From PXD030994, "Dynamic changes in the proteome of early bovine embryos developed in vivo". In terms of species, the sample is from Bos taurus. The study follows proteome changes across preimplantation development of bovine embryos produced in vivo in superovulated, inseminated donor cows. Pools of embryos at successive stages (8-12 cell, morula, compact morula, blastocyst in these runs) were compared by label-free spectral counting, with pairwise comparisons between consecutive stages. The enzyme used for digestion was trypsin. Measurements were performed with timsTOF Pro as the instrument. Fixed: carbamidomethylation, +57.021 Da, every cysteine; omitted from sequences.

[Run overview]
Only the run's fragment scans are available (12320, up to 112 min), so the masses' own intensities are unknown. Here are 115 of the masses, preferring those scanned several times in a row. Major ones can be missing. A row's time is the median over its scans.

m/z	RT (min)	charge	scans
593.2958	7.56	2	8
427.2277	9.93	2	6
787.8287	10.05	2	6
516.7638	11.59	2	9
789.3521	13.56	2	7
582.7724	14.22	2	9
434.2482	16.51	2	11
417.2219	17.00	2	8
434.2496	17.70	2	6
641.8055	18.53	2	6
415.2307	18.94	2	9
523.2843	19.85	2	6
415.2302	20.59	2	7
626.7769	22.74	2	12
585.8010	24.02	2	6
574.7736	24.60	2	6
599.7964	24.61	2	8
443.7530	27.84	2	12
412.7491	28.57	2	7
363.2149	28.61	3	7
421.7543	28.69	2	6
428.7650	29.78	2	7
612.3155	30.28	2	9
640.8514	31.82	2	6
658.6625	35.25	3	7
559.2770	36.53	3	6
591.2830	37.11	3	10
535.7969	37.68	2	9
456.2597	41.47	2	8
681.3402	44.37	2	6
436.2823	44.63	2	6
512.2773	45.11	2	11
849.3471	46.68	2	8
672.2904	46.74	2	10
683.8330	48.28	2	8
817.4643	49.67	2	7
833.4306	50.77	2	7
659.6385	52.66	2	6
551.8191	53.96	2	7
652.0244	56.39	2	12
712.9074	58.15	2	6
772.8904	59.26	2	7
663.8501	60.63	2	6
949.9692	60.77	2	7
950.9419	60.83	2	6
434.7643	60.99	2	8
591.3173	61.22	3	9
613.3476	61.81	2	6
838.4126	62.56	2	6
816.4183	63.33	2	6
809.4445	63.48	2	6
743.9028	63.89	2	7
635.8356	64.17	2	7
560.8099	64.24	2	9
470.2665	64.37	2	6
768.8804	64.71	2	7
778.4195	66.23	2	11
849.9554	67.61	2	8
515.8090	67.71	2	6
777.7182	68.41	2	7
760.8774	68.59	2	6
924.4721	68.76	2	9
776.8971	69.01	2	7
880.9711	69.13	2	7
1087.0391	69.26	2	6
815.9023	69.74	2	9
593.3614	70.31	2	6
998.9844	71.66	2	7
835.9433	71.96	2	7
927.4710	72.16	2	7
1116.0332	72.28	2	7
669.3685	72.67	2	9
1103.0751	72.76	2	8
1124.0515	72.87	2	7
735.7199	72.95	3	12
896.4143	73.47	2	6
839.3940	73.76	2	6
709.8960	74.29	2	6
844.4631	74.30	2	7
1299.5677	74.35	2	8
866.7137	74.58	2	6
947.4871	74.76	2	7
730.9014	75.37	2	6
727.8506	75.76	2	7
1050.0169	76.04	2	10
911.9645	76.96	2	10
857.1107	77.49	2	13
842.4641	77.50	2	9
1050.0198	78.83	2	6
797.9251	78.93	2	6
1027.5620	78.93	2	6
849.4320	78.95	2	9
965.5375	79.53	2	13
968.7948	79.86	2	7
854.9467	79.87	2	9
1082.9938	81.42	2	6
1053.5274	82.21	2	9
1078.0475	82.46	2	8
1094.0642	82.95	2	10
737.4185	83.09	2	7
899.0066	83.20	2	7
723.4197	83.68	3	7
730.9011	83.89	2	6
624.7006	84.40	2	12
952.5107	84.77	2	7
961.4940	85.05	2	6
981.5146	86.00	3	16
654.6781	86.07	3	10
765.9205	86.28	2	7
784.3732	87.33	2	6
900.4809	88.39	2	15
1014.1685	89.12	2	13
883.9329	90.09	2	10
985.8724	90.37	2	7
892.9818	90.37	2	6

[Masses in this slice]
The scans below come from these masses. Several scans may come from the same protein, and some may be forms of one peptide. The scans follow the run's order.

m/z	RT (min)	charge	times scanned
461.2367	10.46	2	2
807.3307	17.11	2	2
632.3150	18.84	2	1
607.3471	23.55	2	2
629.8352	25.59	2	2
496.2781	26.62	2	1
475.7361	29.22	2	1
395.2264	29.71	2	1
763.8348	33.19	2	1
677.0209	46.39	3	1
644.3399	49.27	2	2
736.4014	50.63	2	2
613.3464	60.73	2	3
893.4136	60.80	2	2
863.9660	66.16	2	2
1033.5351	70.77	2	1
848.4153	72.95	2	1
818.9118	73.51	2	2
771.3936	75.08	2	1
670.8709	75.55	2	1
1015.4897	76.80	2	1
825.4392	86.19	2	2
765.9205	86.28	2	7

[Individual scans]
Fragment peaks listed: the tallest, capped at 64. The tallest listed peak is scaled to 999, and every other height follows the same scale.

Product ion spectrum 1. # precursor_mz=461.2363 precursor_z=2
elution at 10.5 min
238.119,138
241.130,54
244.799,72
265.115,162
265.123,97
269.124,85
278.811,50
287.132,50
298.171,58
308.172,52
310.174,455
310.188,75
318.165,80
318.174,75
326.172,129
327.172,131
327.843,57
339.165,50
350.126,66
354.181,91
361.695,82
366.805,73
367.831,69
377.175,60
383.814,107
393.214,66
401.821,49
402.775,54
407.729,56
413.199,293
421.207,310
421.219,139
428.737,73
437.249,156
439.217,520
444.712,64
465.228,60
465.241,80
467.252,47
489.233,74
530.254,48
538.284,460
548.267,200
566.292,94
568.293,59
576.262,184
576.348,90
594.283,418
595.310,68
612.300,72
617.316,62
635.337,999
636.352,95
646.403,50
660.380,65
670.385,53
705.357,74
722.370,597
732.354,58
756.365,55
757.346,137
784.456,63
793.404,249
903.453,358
Fragment ions: y2 at 310.174, y3 at 439.217, y4 at 538.284, y5 at 635.337, y5²⁺ at 318.174, y6 at 722.370, y7 at 793.404, b3 at 287.132, b6 at 612.300, y3-H2O at 421.207, b3-H2O at 269.124, b5-H2O at 465.241, b6-H2O at 594.283, b7-H2O at 757.346, int(PVE) at 326.172, int(SPVE) at 413.199, int(PVEY) at 489.233
Candidate sequences:
1) QASPVEYK (confidence 0.99)

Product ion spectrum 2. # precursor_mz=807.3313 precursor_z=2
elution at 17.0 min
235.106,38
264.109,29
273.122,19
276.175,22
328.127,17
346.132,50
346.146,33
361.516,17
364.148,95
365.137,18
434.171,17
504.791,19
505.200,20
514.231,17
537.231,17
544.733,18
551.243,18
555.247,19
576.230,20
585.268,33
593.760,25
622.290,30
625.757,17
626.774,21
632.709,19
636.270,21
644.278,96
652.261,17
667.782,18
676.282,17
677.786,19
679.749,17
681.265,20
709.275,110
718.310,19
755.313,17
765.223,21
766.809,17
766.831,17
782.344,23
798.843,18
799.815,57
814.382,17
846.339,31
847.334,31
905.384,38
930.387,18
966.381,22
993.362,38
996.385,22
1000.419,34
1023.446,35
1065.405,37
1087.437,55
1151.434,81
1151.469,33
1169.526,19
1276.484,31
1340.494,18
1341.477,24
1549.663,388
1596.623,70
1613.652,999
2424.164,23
Fragment ions: y4 at 537.231, y5 at 652.261, y6 at 709.275, y7 at 846.339, y8 at 993.362, y10 at 1151.434, y10²⁺ at 576.230, y11²⁺ at 625.757, y12²⁺ at 676.282, b3 at 364.148, b8 at 905.384, y7-CH4SO at 782.344, y10-CH4SO at 1087.437, y11-CH4SO²⁺ at 593.760, y12-CH4SO²⁺ at 644.278, y12-NH3²⁺ at 667.782, b3-H2O at 346.146, a2 at 235.106, precursor at 1613.652
Candidate sequences:
1) DFTVSAM[+15.9949]HGDM[+15.9949]DQK (confidence 0.99)

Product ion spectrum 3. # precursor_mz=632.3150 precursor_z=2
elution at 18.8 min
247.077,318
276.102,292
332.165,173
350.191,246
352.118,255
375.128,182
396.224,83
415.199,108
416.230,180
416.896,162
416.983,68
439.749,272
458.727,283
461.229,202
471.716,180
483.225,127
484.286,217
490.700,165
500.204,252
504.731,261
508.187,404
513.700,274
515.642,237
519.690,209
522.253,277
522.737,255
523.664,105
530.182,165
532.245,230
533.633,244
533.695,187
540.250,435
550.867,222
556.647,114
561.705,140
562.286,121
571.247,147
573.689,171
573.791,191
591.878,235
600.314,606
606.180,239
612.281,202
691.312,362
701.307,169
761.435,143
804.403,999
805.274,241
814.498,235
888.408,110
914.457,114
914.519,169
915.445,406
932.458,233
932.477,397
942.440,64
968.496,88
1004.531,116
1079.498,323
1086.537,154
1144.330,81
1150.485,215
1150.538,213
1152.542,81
Fragment ions: y5 at 562.286, y6 at 691.312, y7 at 804.403, y8 at 932.477, y9 at 1079.498, y9²⁺ at 540.250, y10 at 1150.538, b3 at 332.165, y8-H2O at 914.457, y8-NH3 at 915.445, y10-CH4SO at 1086.537, b4-CH4SO at 396.224, b8-NH3 at 942.440, precursor-CH4SO²⁺ at 600.314
Candidate sequences:
1) LAM[+15.9949]QLEEQASK (confidence 0.99)

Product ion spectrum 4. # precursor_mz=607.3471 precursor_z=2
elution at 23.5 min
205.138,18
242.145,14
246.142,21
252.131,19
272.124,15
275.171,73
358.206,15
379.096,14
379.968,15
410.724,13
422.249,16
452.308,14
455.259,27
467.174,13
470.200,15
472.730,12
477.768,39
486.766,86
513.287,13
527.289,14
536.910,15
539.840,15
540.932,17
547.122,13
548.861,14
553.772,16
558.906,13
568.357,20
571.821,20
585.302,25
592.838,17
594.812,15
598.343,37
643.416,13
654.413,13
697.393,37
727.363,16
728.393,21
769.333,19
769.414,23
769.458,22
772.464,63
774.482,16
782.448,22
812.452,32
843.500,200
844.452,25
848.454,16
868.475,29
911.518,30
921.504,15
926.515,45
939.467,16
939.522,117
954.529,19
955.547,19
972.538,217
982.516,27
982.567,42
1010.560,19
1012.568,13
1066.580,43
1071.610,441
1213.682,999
Fragment ions: y3 at 275.171, y6 at 643.416, y7 at 772.464, y8 at 843.500, y8²⁺ at 422.249, y9 at 972.538, y9²⁺ at 486.766, y10 at 1071.610, y11²⁺ at 571.821, b3 at 242.145, b7 at 727.363, b9 at 939.522, b10 at 1010.560, y9-H2O at 954.529, y9-H2O²⁺ at 477.768, b9-H2O at 921.504, a9 at 911.518, a10 at 982.567, precursor-H2O²⁺ at 598.343, precursor at 1213.682
Candidate sequences:
1) AAVEAERLVAGK (confidence 0.99)

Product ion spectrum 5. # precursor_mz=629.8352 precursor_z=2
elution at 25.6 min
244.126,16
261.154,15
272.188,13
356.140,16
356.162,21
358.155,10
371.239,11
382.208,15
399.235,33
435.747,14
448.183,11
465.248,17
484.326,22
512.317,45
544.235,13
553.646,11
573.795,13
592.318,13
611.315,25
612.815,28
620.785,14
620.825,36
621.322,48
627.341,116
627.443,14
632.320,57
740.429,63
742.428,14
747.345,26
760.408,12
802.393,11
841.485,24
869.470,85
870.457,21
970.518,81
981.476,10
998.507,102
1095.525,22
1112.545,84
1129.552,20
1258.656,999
Fragment ions: y2 at 261.154, y5 at 632.320, y6 at 747.345, b3 at 399.235, b4 at 512.317, b5 at 627.341, b6 at 740.429, b7 at 869.470, b8 at 998.507, b9 at 1112.545, y2-NH3 at 244.126, b3-NH3 at 382.208, b8-NH3 at 981.476, b9-NH3 at 1095.525, a3 at 371.239, a8 at 970.518, precursor-H2O²⁺ at 620.825, precursor-NH3²⁺ at 621.322, precursor at 1258.656
Candidate sequences:
1) LRELDLEENK (confidence 0.99)

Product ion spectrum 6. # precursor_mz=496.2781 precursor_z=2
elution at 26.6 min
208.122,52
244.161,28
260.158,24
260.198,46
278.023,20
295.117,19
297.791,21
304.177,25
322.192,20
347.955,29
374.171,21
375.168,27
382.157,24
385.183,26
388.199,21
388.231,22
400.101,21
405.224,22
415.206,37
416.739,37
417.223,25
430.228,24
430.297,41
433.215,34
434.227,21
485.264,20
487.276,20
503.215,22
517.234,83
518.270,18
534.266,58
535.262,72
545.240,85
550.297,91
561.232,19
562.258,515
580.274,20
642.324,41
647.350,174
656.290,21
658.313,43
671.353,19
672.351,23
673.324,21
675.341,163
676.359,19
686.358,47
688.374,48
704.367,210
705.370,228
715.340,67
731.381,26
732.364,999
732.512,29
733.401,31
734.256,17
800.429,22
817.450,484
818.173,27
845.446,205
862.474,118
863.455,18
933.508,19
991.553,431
Fragment ions: y2 at 260.198, y4 at 430.297, y6 at 688.374, b2 at 304.177, b3 at 433.215, b4 at 562.258, b5 at 675.341, b6 at 732.364, b7 at 845.446, y6-NH3 at 671.353, y7-H2O at 817.450, b3-H2O at 415.206, b4-NH3 at 545.240, b5-NH3 at 658.313, b6-NH3 at 715.340, a3 at 405.224, a4 at 534.266, a5 at 647.350, a6 at 704.367, precursor-H2O²⁺ at 487.276, precursor at 991.553
Candidate sequences:
1) RFEELGIK (confidence 0.99)

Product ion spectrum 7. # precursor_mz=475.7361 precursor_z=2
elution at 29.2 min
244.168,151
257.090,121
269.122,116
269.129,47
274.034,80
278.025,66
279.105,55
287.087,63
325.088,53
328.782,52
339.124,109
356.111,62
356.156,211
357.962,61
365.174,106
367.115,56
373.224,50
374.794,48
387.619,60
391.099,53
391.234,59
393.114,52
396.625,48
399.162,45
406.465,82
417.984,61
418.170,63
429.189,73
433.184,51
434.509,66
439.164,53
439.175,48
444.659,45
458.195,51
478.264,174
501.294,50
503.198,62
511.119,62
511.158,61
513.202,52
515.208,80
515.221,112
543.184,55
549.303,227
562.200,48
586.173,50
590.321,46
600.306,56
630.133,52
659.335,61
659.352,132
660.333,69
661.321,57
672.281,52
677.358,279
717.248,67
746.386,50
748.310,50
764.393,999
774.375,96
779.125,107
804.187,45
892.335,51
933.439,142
Fragment ions: y2 at 244.168, y3 at 391.234, y4 at 478.264, y5 at 549.303, y6 at 677.358, y7 at 764.393, y3-H2O at 373.224, y6-H2O at 659.352, y6-NH3 at 660.333, y7-H2O at 746.386
Candidate sequences:
1) WSQASFPK (confidence 0.99)

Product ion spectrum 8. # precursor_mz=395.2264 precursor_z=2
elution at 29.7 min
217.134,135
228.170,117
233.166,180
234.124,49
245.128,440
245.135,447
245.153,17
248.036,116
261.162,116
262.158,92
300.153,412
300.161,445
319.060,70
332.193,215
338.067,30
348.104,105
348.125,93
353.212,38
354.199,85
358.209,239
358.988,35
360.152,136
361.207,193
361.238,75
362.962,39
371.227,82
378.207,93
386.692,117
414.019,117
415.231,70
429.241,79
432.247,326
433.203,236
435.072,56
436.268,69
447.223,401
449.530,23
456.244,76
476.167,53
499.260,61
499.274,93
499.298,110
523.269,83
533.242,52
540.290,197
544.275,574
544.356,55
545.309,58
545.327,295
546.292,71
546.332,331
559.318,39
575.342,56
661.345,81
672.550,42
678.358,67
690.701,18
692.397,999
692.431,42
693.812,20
Fragment ions: y3 at 361.207, y4 at 432.247, y5 at 545.327, y6 at 692.397, b2 at 245.128, b3 at 358.209, b4 at 429.241, b5 at 544.275, y2-H2O at 228.170, a2 at 217.134, int(IAD) at 300.153, int(FIA) at 332.193, int(FIAD) at 447.223
Candidate sequences:
1) PFIADVK (confidence 0.95)

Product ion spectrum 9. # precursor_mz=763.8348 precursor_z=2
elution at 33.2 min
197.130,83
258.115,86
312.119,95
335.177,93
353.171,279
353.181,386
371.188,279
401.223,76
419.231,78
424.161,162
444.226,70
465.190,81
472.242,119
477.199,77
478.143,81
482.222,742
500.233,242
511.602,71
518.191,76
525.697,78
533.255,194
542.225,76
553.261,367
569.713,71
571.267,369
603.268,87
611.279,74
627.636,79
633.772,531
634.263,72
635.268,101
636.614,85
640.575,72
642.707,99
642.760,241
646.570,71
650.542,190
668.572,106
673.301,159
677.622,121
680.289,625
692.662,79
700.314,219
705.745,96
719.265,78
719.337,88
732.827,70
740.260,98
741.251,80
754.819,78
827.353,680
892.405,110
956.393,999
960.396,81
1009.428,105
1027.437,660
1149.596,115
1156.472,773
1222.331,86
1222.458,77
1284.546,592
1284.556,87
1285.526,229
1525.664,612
Fragment ions: y5 at 533.255, y6 at 680.289, y7 at 827.353, y8 at 956.393, y9 at 1027.437, y10 at 1156.472, y11 at 1284.546, b3 at 371.188, b4 at 500.233, b5 at 571.267, b6 at 700.314, y8-CH4SO at 892.405, y9-H2O at 1009.428, y11-H2O²⁺ at 633.772, y11-NH3²⁺ at 634.263, b3-H2O at 353.181, b4-H2O at 482.222, b5-H2O at 553.261, a4 at 472.242, precursor-H2O²⁺ at 754.819, int(EAEF) at 477.199
Candidate sequences:
1) EIQEAEFM[+15.9949]DEAAK (confidence 0.99)

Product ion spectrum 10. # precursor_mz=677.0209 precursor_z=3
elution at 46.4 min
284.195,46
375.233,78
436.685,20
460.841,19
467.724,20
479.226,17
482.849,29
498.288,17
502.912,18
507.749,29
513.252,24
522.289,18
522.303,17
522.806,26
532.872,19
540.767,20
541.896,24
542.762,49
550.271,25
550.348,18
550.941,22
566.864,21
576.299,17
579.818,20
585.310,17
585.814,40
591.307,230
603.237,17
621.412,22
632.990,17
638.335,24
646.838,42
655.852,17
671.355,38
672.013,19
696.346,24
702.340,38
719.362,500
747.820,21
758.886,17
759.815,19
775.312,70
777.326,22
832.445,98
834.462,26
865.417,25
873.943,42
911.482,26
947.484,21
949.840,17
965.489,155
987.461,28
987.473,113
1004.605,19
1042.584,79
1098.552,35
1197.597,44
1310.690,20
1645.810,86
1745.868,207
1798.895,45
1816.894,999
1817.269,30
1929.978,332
Fragment ions: y3 at 375.233, y5 at 591.307, y6 at 719.362, y7 at 832.445, y9 at 1042.584, y15 at 1745.868, y16 at 1816.894, y17 at 1929.978, y17²⁺ at 965.489, b3 at 284.195, b9 at 987.473, b10²⁺ at 542.762, b11 at 1197.597, b12 at 1310.690, b12²⁺ at 655.852, y6-NH3 at 702.340, y16-H2O at 1798.895, b12-H2O²⁺ at 646.838, precursor-NH3³⁺ at 671.355
Candidate sequences:
1) VLATEDRSDPLIQTDTVR (confidence 0.99)

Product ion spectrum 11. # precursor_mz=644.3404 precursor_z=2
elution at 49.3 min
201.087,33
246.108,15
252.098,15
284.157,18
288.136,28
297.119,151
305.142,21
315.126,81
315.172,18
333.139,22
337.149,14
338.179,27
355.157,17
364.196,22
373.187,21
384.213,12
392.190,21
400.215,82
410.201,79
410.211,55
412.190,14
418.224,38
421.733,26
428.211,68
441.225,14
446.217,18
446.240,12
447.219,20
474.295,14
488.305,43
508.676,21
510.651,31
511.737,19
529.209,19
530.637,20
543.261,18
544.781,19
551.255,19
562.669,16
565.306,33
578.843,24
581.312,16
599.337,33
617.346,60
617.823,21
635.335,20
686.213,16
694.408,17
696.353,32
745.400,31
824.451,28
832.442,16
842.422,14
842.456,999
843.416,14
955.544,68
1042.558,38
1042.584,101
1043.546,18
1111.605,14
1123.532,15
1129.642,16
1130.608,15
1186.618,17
Fragment ions: y4 at 488.305, y5 at 617.346, y6 at 745.400, y7 at 842.456, y7²⁺ at 421.733, y8 at 955.544, y9 at 1042.584, y10²⁺ at 565.306, y11 at 1186.618, b3 at 246.108, b4 at 333.139, b5 at 446.217, y5-H2O at 599.337, y6-H2O²⁺ at 364.196, y7-H2O at 824.451, y10-H2O at 1111.605, b4-H2O at 315.126, b5-H2O at 428.211, a4 at 305.142, precursor-H2O²⁺ at 635.335, int(PQE-H2O) at 337.149, int(PQE) at 355.157, int(PQELLD) at 696.353
Candidate sequences:
1) TGSSIPQELLDK (confidence 0.99)

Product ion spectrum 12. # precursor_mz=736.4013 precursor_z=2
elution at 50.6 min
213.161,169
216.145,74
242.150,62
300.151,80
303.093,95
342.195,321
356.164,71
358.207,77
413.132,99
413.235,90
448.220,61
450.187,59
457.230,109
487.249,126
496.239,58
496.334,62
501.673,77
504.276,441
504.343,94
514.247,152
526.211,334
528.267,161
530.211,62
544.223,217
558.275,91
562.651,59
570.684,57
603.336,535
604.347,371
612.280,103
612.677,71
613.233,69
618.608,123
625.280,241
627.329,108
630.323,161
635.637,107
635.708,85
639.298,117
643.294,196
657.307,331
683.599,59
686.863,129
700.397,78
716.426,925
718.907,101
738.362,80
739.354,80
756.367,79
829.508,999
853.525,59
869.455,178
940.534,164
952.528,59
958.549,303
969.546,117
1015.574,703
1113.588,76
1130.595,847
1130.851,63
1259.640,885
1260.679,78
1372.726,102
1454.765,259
Fragment ions: y4 at 504.276, y5 at 603.336, y6 at 716.426, y7 at 829.508, y8 at 958.549, y9 at 1015.574, y10 at 1130.595, y11 at 1259.640, y11²⁺ at 630.323, y12 at 1372.726, y12²⁺ at 686.863, b2 at 213.161, b3 at 342.195, b4 at 457.230, b5 at 514.247, b6 at 643.294, b7 at 756.367, b8 at 869.455, y3-H2O at 358.207, y4-NH3 at 487.249, y8-H2O at 940.534, y10-NH3 at 1113.588, b5-H2O at 496.239, b6-H2O at 625.280, b7-H2O at 738.362, int(GEL) at 300.151, int(GELL) at 413.235
Candidate sequences:
1) VLEDGELLVQQTK (confidence 0.99)

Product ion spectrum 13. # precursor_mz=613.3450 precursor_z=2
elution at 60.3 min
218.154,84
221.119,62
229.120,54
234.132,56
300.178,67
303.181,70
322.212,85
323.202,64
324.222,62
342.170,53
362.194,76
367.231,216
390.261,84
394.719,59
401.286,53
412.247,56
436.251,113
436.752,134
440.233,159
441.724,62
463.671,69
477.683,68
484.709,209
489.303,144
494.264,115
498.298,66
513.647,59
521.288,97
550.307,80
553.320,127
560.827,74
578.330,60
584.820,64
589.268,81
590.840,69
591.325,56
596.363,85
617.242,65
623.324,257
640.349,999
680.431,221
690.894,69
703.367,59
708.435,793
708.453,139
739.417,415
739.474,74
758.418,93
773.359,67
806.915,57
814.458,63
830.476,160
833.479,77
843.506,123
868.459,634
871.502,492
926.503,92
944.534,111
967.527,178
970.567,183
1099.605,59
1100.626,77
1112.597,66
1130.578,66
Fragment ions: no ion series assigned
Candidate sequences: unassigned

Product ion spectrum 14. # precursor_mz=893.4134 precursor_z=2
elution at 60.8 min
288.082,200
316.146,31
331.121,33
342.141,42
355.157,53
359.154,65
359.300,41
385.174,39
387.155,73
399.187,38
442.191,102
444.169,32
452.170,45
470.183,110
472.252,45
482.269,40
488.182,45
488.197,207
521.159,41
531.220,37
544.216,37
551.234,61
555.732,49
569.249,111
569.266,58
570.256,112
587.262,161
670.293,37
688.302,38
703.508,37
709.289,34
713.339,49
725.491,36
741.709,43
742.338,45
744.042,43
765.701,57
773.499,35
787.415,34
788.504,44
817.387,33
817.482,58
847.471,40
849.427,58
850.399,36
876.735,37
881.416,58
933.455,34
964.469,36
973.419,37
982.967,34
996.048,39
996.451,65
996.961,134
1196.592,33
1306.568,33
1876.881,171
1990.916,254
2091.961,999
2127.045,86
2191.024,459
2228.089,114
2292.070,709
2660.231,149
Fragment ions: no ion series assigned
Candidate sequences: unassigned

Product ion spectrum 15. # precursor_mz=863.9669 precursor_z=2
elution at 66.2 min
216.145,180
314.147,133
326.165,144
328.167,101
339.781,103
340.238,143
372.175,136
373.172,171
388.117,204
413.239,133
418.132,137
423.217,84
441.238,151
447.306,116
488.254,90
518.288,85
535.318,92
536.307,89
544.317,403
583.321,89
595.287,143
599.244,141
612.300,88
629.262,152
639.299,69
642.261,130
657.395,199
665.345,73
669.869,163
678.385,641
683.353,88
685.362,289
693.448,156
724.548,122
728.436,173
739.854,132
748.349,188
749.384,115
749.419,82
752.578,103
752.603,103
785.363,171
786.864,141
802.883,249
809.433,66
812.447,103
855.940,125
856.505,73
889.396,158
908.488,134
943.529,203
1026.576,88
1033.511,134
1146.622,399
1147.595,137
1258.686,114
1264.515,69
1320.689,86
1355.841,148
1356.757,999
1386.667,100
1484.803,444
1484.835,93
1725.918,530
Fragment ions: y5 at 544.317, y6 at 657.395, y7 at 728.436, y8 at 856.505, y9 at 943.529, y13²⁺ at 678.385, y14 at 1484.803, b3 at 372.175, b6 at 683.353, y10-H2O at 1026.576, y13-NH3²⁺ at 669.869, b6-H2O at 665.345, int(PITT) at 413.239
Candidate sequences:
1) EIEPITTSQALQIAGR (confidence 0.99)

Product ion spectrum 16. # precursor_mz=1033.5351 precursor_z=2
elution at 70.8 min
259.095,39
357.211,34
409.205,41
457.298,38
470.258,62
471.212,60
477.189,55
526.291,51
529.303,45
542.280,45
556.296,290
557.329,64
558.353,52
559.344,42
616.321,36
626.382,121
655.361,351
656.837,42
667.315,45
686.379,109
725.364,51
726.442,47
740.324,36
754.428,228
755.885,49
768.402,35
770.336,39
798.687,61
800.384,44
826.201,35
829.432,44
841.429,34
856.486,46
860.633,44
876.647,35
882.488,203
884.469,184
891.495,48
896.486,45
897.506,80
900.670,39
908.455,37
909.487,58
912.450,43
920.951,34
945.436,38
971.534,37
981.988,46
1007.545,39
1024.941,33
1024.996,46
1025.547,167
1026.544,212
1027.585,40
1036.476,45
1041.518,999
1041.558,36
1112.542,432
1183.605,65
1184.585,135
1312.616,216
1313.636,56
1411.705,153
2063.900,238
Fragment ions: y5 at 557.329, y6 at 686.379, y9 at 1041.518, y10 at 1112.542, y11 at 1183.605, y12 at 1312.616, y13 at 1411.705, y14²⁺ at 755.885, b5 at 556.296, b6 at 655.361, b7 at 754.428, b10 at 1025.547, b10-H2O at 1007.545, b10 isotope at 1026.544
Candidate sequences:
1) LLEEAVVEAAPEEETLAPR (confidence 0.90)

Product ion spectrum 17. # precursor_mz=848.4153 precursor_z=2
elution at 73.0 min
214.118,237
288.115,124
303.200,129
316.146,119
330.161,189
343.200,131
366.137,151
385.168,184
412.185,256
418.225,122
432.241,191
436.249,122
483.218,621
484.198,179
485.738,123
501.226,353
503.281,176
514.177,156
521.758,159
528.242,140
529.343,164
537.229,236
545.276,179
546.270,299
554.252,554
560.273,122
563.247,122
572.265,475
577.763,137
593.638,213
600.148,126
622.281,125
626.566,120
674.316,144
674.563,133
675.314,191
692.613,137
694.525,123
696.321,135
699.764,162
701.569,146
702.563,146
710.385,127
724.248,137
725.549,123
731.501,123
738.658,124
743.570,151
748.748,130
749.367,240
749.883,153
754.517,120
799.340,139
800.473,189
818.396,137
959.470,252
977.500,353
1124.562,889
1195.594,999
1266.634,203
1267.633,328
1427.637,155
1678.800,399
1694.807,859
Fragment ions: y3 at 303.200, y4 at 432.241, y5 at 503.281, y9 at 977.500, y10 at 1124.562, y11 at 1195.594, y12 at 1266.634, b3 at 316.146, b5 at 501.226, b6 at 572.265, y9-H2O at 959.470, b4-H2O at 412.185, b5-H2O at 483.218, b5-NH3 at 484.198, b6-H2O at 554.252
Candidate sequences:
1) ESVNAAFEMTLAEGVK (confidence 0.99)

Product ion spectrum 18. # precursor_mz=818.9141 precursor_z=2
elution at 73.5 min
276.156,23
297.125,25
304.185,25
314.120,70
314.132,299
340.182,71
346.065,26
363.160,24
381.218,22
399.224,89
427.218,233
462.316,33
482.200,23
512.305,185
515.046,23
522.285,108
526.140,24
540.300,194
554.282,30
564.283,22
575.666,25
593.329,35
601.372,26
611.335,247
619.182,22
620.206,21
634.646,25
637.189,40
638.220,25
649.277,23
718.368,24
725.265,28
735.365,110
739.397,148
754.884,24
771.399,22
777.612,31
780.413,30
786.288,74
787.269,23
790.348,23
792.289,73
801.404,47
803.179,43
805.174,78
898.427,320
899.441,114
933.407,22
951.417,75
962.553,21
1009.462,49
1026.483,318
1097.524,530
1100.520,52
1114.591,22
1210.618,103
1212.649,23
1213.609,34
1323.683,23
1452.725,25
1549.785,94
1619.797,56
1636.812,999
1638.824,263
Fragment ions: y6 at 735.365, y7 at 898.427, y8 at 1026.483, y9 at 1097.524, y10 at 1210.618, y11 at 1323.683, y12 at 1452.725, y13 at 1549.785, b3 at 314.132, b4 at 427.218, b5 at 540.300, b6 at 611.335, b7 at 739.397, y8-NH3 at 1009.462, b5-H2O at 522.285, b6-H2O at 593.329, a4 at 399.224, a5 at 512.305, precursor at 1636.812, int(PEL) at 340.182
Candidate sequences:
1) SPELLAQYCDSLLK (confidence 0.99)

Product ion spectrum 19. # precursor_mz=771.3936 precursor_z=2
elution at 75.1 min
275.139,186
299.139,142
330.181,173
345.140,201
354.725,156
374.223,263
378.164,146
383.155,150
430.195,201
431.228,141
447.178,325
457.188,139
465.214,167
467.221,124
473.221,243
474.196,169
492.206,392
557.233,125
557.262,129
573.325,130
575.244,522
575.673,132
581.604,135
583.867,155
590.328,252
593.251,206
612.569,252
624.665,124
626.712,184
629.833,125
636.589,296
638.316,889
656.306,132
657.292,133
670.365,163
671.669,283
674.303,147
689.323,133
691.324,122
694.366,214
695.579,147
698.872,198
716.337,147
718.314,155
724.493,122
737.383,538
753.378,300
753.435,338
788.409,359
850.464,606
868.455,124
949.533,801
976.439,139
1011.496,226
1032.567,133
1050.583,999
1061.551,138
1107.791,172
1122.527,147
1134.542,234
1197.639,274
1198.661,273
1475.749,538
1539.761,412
Fragment ions: y5 at 638.316, y6 at 737.383, y7 at 850.464, y8 at 949.533, y9 at 1050.583, y10 at 1197.639, b4 at 345.140, b5 at 492.206, b6 at 593.251, y9-H2O at 1032.567, y10-H2O²⁺ at 590.328, b5-H2O at 474.196, b6-H2O at 575.244, b7-H2O at 674.303
Candidate sequences:
1) ESGAFTVLVDNYVK (confidence 0.90)

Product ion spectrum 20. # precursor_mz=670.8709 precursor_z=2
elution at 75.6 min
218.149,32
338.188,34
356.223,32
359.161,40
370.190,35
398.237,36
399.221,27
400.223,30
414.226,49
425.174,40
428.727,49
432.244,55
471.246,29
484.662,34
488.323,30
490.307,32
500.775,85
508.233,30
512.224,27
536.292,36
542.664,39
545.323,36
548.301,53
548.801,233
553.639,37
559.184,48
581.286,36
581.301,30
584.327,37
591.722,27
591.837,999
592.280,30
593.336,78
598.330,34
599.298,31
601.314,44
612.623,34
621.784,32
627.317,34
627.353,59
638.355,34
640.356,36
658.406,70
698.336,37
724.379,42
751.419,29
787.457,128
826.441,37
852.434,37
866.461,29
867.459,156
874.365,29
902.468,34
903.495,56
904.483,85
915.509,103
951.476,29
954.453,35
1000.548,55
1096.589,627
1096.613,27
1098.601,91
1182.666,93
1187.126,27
Fragment ions: y2 at 218.149, y4 at 432.244, y5 at 545.323, y6 at 658.406, y7 at 787.457, y8 at 915.509, y11 at 1182.666, y11²⁺ at 591.837, y12²⁺ at 627.353, y4-H2O at 414.226, b6-H2O at 536.292, int(LDVA) at 399.221, int(ELLD) at 471.246
Candidate sequences:
1) SAPGIQELLDVAK (confidence 0.99)

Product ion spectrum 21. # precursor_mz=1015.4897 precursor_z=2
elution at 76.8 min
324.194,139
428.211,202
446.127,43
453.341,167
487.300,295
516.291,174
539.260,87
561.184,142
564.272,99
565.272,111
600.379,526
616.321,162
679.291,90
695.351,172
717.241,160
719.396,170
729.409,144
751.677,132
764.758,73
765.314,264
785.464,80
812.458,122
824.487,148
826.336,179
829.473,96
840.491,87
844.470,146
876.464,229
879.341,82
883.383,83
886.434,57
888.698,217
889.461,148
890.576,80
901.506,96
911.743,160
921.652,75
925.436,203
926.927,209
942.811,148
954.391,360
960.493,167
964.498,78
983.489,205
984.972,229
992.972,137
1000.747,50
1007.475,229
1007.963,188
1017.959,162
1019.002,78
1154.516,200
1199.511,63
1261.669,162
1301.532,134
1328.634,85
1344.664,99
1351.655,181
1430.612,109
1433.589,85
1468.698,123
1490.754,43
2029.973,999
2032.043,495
Fragment ions: no ion series assigned
Candidate sequences: none found

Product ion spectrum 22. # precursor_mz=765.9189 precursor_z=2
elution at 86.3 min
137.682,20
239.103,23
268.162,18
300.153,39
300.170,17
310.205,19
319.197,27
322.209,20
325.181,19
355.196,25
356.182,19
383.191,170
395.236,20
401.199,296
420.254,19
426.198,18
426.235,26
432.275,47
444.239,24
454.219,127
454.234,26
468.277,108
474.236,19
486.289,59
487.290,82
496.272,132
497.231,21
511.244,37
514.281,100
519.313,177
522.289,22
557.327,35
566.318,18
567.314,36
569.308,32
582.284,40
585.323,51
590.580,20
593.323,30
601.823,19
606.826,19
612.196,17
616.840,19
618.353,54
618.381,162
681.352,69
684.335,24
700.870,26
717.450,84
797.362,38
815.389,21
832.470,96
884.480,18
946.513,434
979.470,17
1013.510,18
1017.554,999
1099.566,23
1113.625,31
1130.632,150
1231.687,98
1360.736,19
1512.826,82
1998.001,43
Fragment ions: y3 at 319.197, y4 at 432.275, y5 at 519.313, y6 at 618.381, y7 at 717.450, y8 at 832.470, y9 at 946.513, y10 at 1017.554, y11 at 1130.632, y12 at 1231.687, y13 at 1360.736, b3 at 300.153, b4 at 401.199, b5 at 514.281, b6 at 585.323, b11 at 1099.566, y11-NH3 at 1113.625, b4-H2O at 383.191, b5-H2O at 496.272, b6-H2O at 567.314, b7-H2O at 681.352, b8-NH3 at 797.362, a5 at 486.289, a6 at 557.327
Candidate sequences:
1) GLETIANDVVSLATK (confidence 0.99)

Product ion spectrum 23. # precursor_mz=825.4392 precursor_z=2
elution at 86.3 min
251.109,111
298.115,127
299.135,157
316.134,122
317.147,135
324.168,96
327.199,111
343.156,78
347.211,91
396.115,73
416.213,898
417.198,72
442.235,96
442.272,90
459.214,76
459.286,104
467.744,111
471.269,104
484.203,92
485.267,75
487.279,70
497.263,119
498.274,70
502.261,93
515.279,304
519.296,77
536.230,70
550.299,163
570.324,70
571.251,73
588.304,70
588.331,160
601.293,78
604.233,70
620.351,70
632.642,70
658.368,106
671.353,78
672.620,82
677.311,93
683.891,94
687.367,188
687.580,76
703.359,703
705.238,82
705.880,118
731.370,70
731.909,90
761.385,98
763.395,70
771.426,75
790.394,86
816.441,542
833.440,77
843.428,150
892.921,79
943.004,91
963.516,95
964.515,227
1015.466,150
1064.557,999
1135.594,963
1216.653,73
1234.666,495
Fragment ions: y4 at 459.286, y5 at 588.331, y6 at 703.359, y7 at 816.441, y8 at 963.516, y9 at 1064.557, y10 at 1135.594, y11 at 1234.666, b3 at 317.147, b4 at 416.213, b5 at 515.279, b7 at 687.367, y4-NH3 at 442.272, y5-H2O at 570.324, y11-H2O at 1216.653, y12-H2O²⁺ at 658.368, b3-H2O at 299.135, b5-H2O at 497.263, int(QVV) at 327.199
Candidate sequences:
1) TSQVVATFLDELAQK (confidence 0.99)

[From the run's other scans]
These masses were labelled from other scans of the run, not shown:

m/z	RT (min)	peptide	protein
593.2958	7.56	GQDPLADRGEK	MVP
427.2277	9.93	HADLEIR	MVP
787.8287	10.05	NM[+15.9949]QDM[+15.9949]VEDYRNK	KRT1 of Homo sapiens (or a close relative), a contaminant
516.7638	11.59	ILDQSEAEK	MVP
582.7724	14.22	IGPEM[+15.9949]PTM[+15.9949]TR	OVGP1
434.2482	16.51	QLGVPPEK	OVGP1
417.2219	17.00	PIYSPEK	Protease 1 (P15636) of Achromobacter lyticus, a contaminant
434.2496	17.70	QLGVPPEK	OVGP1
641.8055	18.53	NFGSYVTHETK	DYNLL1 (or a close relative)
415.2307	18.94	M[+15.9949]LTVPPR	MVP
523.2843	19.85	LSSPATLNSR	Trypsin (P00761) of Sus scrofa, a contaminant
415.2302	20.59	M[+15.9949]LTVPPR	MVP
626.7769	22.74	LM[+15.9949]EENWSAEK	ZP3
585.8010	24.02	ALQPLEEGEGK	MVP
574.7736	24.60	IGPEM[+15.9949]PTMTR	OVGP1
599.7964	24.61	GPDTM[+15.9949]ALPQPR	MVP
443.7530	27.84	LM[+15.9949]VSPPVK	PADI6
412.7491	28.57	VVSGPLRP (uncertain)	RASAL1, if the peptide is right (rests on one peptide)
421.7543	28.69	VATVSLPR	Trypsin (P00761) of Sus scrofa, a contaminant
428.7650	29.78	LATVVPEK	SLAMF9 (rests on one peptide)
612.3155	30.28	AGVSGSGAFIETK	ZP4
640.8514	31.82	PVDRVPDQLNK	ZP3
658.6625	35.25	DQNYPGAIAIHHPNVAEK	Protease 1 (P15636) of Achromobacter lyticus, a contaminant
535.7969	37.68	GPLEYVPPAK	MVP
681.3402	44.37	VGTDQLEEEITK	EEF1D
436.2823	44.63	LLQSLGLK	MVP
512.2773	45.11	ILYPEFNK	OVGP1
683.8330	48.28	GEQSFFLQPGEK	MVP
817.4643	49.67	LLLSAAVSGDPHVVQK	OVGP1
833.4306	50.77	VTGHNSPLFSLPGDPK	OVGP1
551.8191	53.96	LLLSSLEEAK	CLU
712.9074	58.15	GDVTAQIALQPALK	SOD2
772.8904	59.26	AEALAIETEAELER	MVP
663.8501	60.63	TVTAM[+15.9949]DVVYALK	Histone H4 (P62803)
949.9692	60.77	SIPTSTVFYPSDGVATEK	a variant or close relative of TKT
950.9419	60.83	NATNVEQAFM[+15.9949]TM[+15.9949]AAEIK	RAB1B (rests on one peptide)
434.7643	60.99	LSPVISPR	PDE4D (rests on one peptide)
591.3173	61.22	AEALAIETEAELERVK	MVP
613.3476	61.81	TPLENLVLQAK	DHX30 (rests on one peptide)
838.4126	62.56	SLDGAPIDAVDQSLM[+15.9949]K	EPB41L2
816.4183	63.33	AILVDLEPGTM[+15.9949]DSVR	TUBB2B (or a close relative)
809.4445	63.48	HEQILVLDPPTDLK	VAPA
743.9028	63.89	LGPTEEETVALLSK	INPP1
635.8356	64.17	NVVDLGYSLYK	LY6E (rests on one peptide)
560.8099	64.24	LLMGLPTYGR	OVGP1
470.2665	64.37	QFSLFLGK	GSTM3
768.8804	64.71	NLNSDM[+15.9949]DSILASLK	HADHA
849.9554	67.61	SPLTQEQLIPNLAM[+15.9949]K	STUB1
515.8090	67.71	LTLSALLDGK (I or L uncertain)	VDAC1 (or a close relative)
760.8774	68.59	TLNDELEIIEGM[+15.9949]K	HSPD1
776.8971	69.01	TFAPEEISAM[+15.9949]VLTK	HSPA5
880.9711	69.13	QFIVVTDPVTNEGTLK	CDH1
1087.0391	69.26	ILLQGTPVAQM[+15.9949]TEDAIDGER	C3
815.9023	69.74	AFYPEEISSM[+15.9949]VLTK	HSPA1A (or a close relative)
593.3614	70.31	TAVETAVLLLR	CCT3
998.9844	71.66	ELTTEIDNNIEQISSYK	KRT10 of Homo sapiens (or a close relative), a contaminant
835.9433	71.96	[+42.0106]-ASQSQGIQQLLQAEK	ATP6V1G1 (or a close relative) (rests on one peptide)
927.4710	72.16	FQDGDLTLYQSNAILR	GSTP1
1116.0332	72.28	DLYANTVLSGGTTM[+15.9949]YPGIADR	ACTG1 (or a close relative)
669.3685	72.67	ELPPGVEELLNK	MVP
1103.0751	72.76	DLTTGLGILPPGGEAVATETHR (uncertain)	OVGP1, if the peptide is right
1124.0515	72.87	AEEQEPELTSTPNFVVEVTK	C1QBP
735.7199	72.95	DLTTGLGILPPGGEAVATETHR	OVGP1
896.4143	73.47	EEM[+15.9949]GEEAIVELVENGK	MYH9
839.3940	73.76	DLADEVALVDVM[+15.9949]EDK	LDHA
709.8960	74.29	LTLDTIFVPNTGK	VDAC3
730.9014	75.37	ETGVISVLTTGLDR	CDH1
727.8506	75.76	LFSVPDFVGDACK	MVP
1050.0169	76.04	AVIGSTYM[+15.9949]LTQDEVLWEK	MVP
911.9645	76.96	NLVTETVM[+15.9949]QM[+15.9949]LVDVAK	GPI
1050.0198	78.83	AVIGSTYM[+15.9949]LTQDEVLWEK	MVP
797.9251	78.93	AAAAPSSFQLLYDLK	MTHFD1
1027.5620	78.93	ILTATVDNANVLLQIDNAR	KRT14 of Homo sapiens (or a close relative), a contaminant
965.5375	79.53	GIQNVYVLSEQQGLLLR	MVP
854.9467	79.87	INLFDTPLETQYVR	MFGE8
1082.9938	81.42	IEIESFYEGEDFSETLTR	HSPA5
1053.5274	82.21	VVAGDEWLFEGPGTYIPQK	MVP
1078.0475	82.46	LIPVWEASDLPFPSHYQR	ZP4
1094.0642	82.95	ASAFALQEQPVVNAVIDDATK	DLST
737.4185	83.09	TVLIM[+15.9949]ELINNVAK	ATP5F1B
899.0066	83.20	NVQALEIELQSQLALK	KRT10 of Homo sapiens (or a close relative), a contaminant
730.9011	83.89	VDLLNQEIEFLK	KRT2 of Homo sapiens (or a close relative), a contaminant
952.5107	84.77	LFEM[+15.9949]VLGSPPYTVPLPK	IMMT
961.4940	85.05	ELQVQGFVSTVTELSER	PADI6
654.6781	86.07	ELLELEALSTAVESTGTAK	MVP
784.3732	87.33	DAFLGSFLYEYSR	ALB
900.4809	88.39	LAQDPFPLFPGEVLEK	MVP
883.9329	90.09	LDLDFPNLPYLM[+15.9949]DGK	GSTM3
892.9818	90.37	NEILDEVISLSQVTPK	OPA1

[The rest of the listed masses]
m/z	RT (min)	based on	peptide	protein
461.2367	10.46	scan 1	QASPVEYK	CANX
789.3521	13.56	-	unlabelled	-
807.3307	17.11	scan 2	DFTVSAM[+15.9949]HGDM[+15.9949]DQK	EIF4A1
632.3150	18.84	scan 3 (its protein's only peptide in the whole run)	LAM[+15.9949]QLEEQASK	KIF2C (rests on one peptide)
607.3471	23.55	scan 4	AAVEAERLVAGK	RPN1
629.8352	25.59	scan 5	LRELDLEENK	SHOC2
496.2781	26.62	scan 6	RFEELGIK	GLO1
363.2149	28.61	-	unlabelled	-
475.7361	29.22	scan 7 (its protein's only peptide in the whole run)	WSQASFPK	SPON2 (rests on one peptide)
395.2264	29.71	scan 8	PFIADVK	SUGT1
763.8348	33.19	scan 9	EIQEAEFM[+15.9949]DEAAK	EPB41L2
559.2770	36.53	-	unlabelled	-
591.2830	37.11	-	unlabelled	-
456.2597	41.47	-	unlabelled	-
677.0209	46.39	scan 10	VLATEDRSDPLIQTDTVR	RAB9A
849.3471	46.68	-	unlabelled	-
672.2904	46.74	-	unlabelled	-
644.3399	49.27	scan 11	TGSSIPQELLDK	THOP1
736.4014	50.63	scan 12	VLEDGELLVQQTK	NSF
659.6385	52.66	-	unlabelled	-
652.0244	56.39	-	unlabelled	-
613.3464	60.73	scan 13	unlabelled	-
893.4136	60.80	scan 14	unlabelled	-
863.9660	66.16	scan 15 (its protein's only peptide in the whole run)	EIEPITTSQALQIAGR	SUPV3L1 (rests on one peptide)
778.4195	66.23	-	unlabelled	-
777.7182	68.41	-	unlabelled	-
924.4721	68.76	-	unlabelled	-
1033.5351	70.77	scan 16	LLEEAVVEAAPEEETLAPR	AKAP1
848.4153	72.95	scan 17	ESVNAAFEMTLAEGVK	ECHS1
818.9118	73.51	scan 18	SPELLAQYCDSLLK	Cullin-1 (A0AAA9TP30)
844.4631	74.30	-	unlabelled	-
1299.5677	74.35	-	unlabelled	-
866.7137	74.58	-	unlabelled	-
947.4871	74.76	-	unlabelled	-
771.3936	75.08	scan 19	ESGAFTVLVDNYVK	IARS1
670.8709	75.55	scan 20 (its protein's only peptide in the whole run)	SAPGIQELLDVAK	ENTPD6 (rests on one peptide)
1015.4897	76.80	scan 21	unlabelled	-
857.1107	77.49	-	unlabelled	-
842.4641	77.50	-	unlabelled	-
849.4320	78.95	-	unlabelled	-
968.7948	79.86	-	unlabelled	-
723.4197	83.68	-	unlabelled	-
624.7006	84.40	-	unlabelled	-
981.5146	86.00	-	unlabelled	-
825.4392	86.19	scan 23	TSQVVATFLDELAQK	THOP1
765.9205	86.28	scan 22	GLETIANDVVSLATK	DLAT
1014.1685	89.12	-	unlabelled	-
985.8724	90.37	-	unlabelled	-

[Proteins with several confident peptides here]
- Scans 11 and 23: 2 peptides of Thimet oligopeptidase (THOP1, Q1JPJ8). These scans cover residues 287-301 and 527-538 of its 687 residues.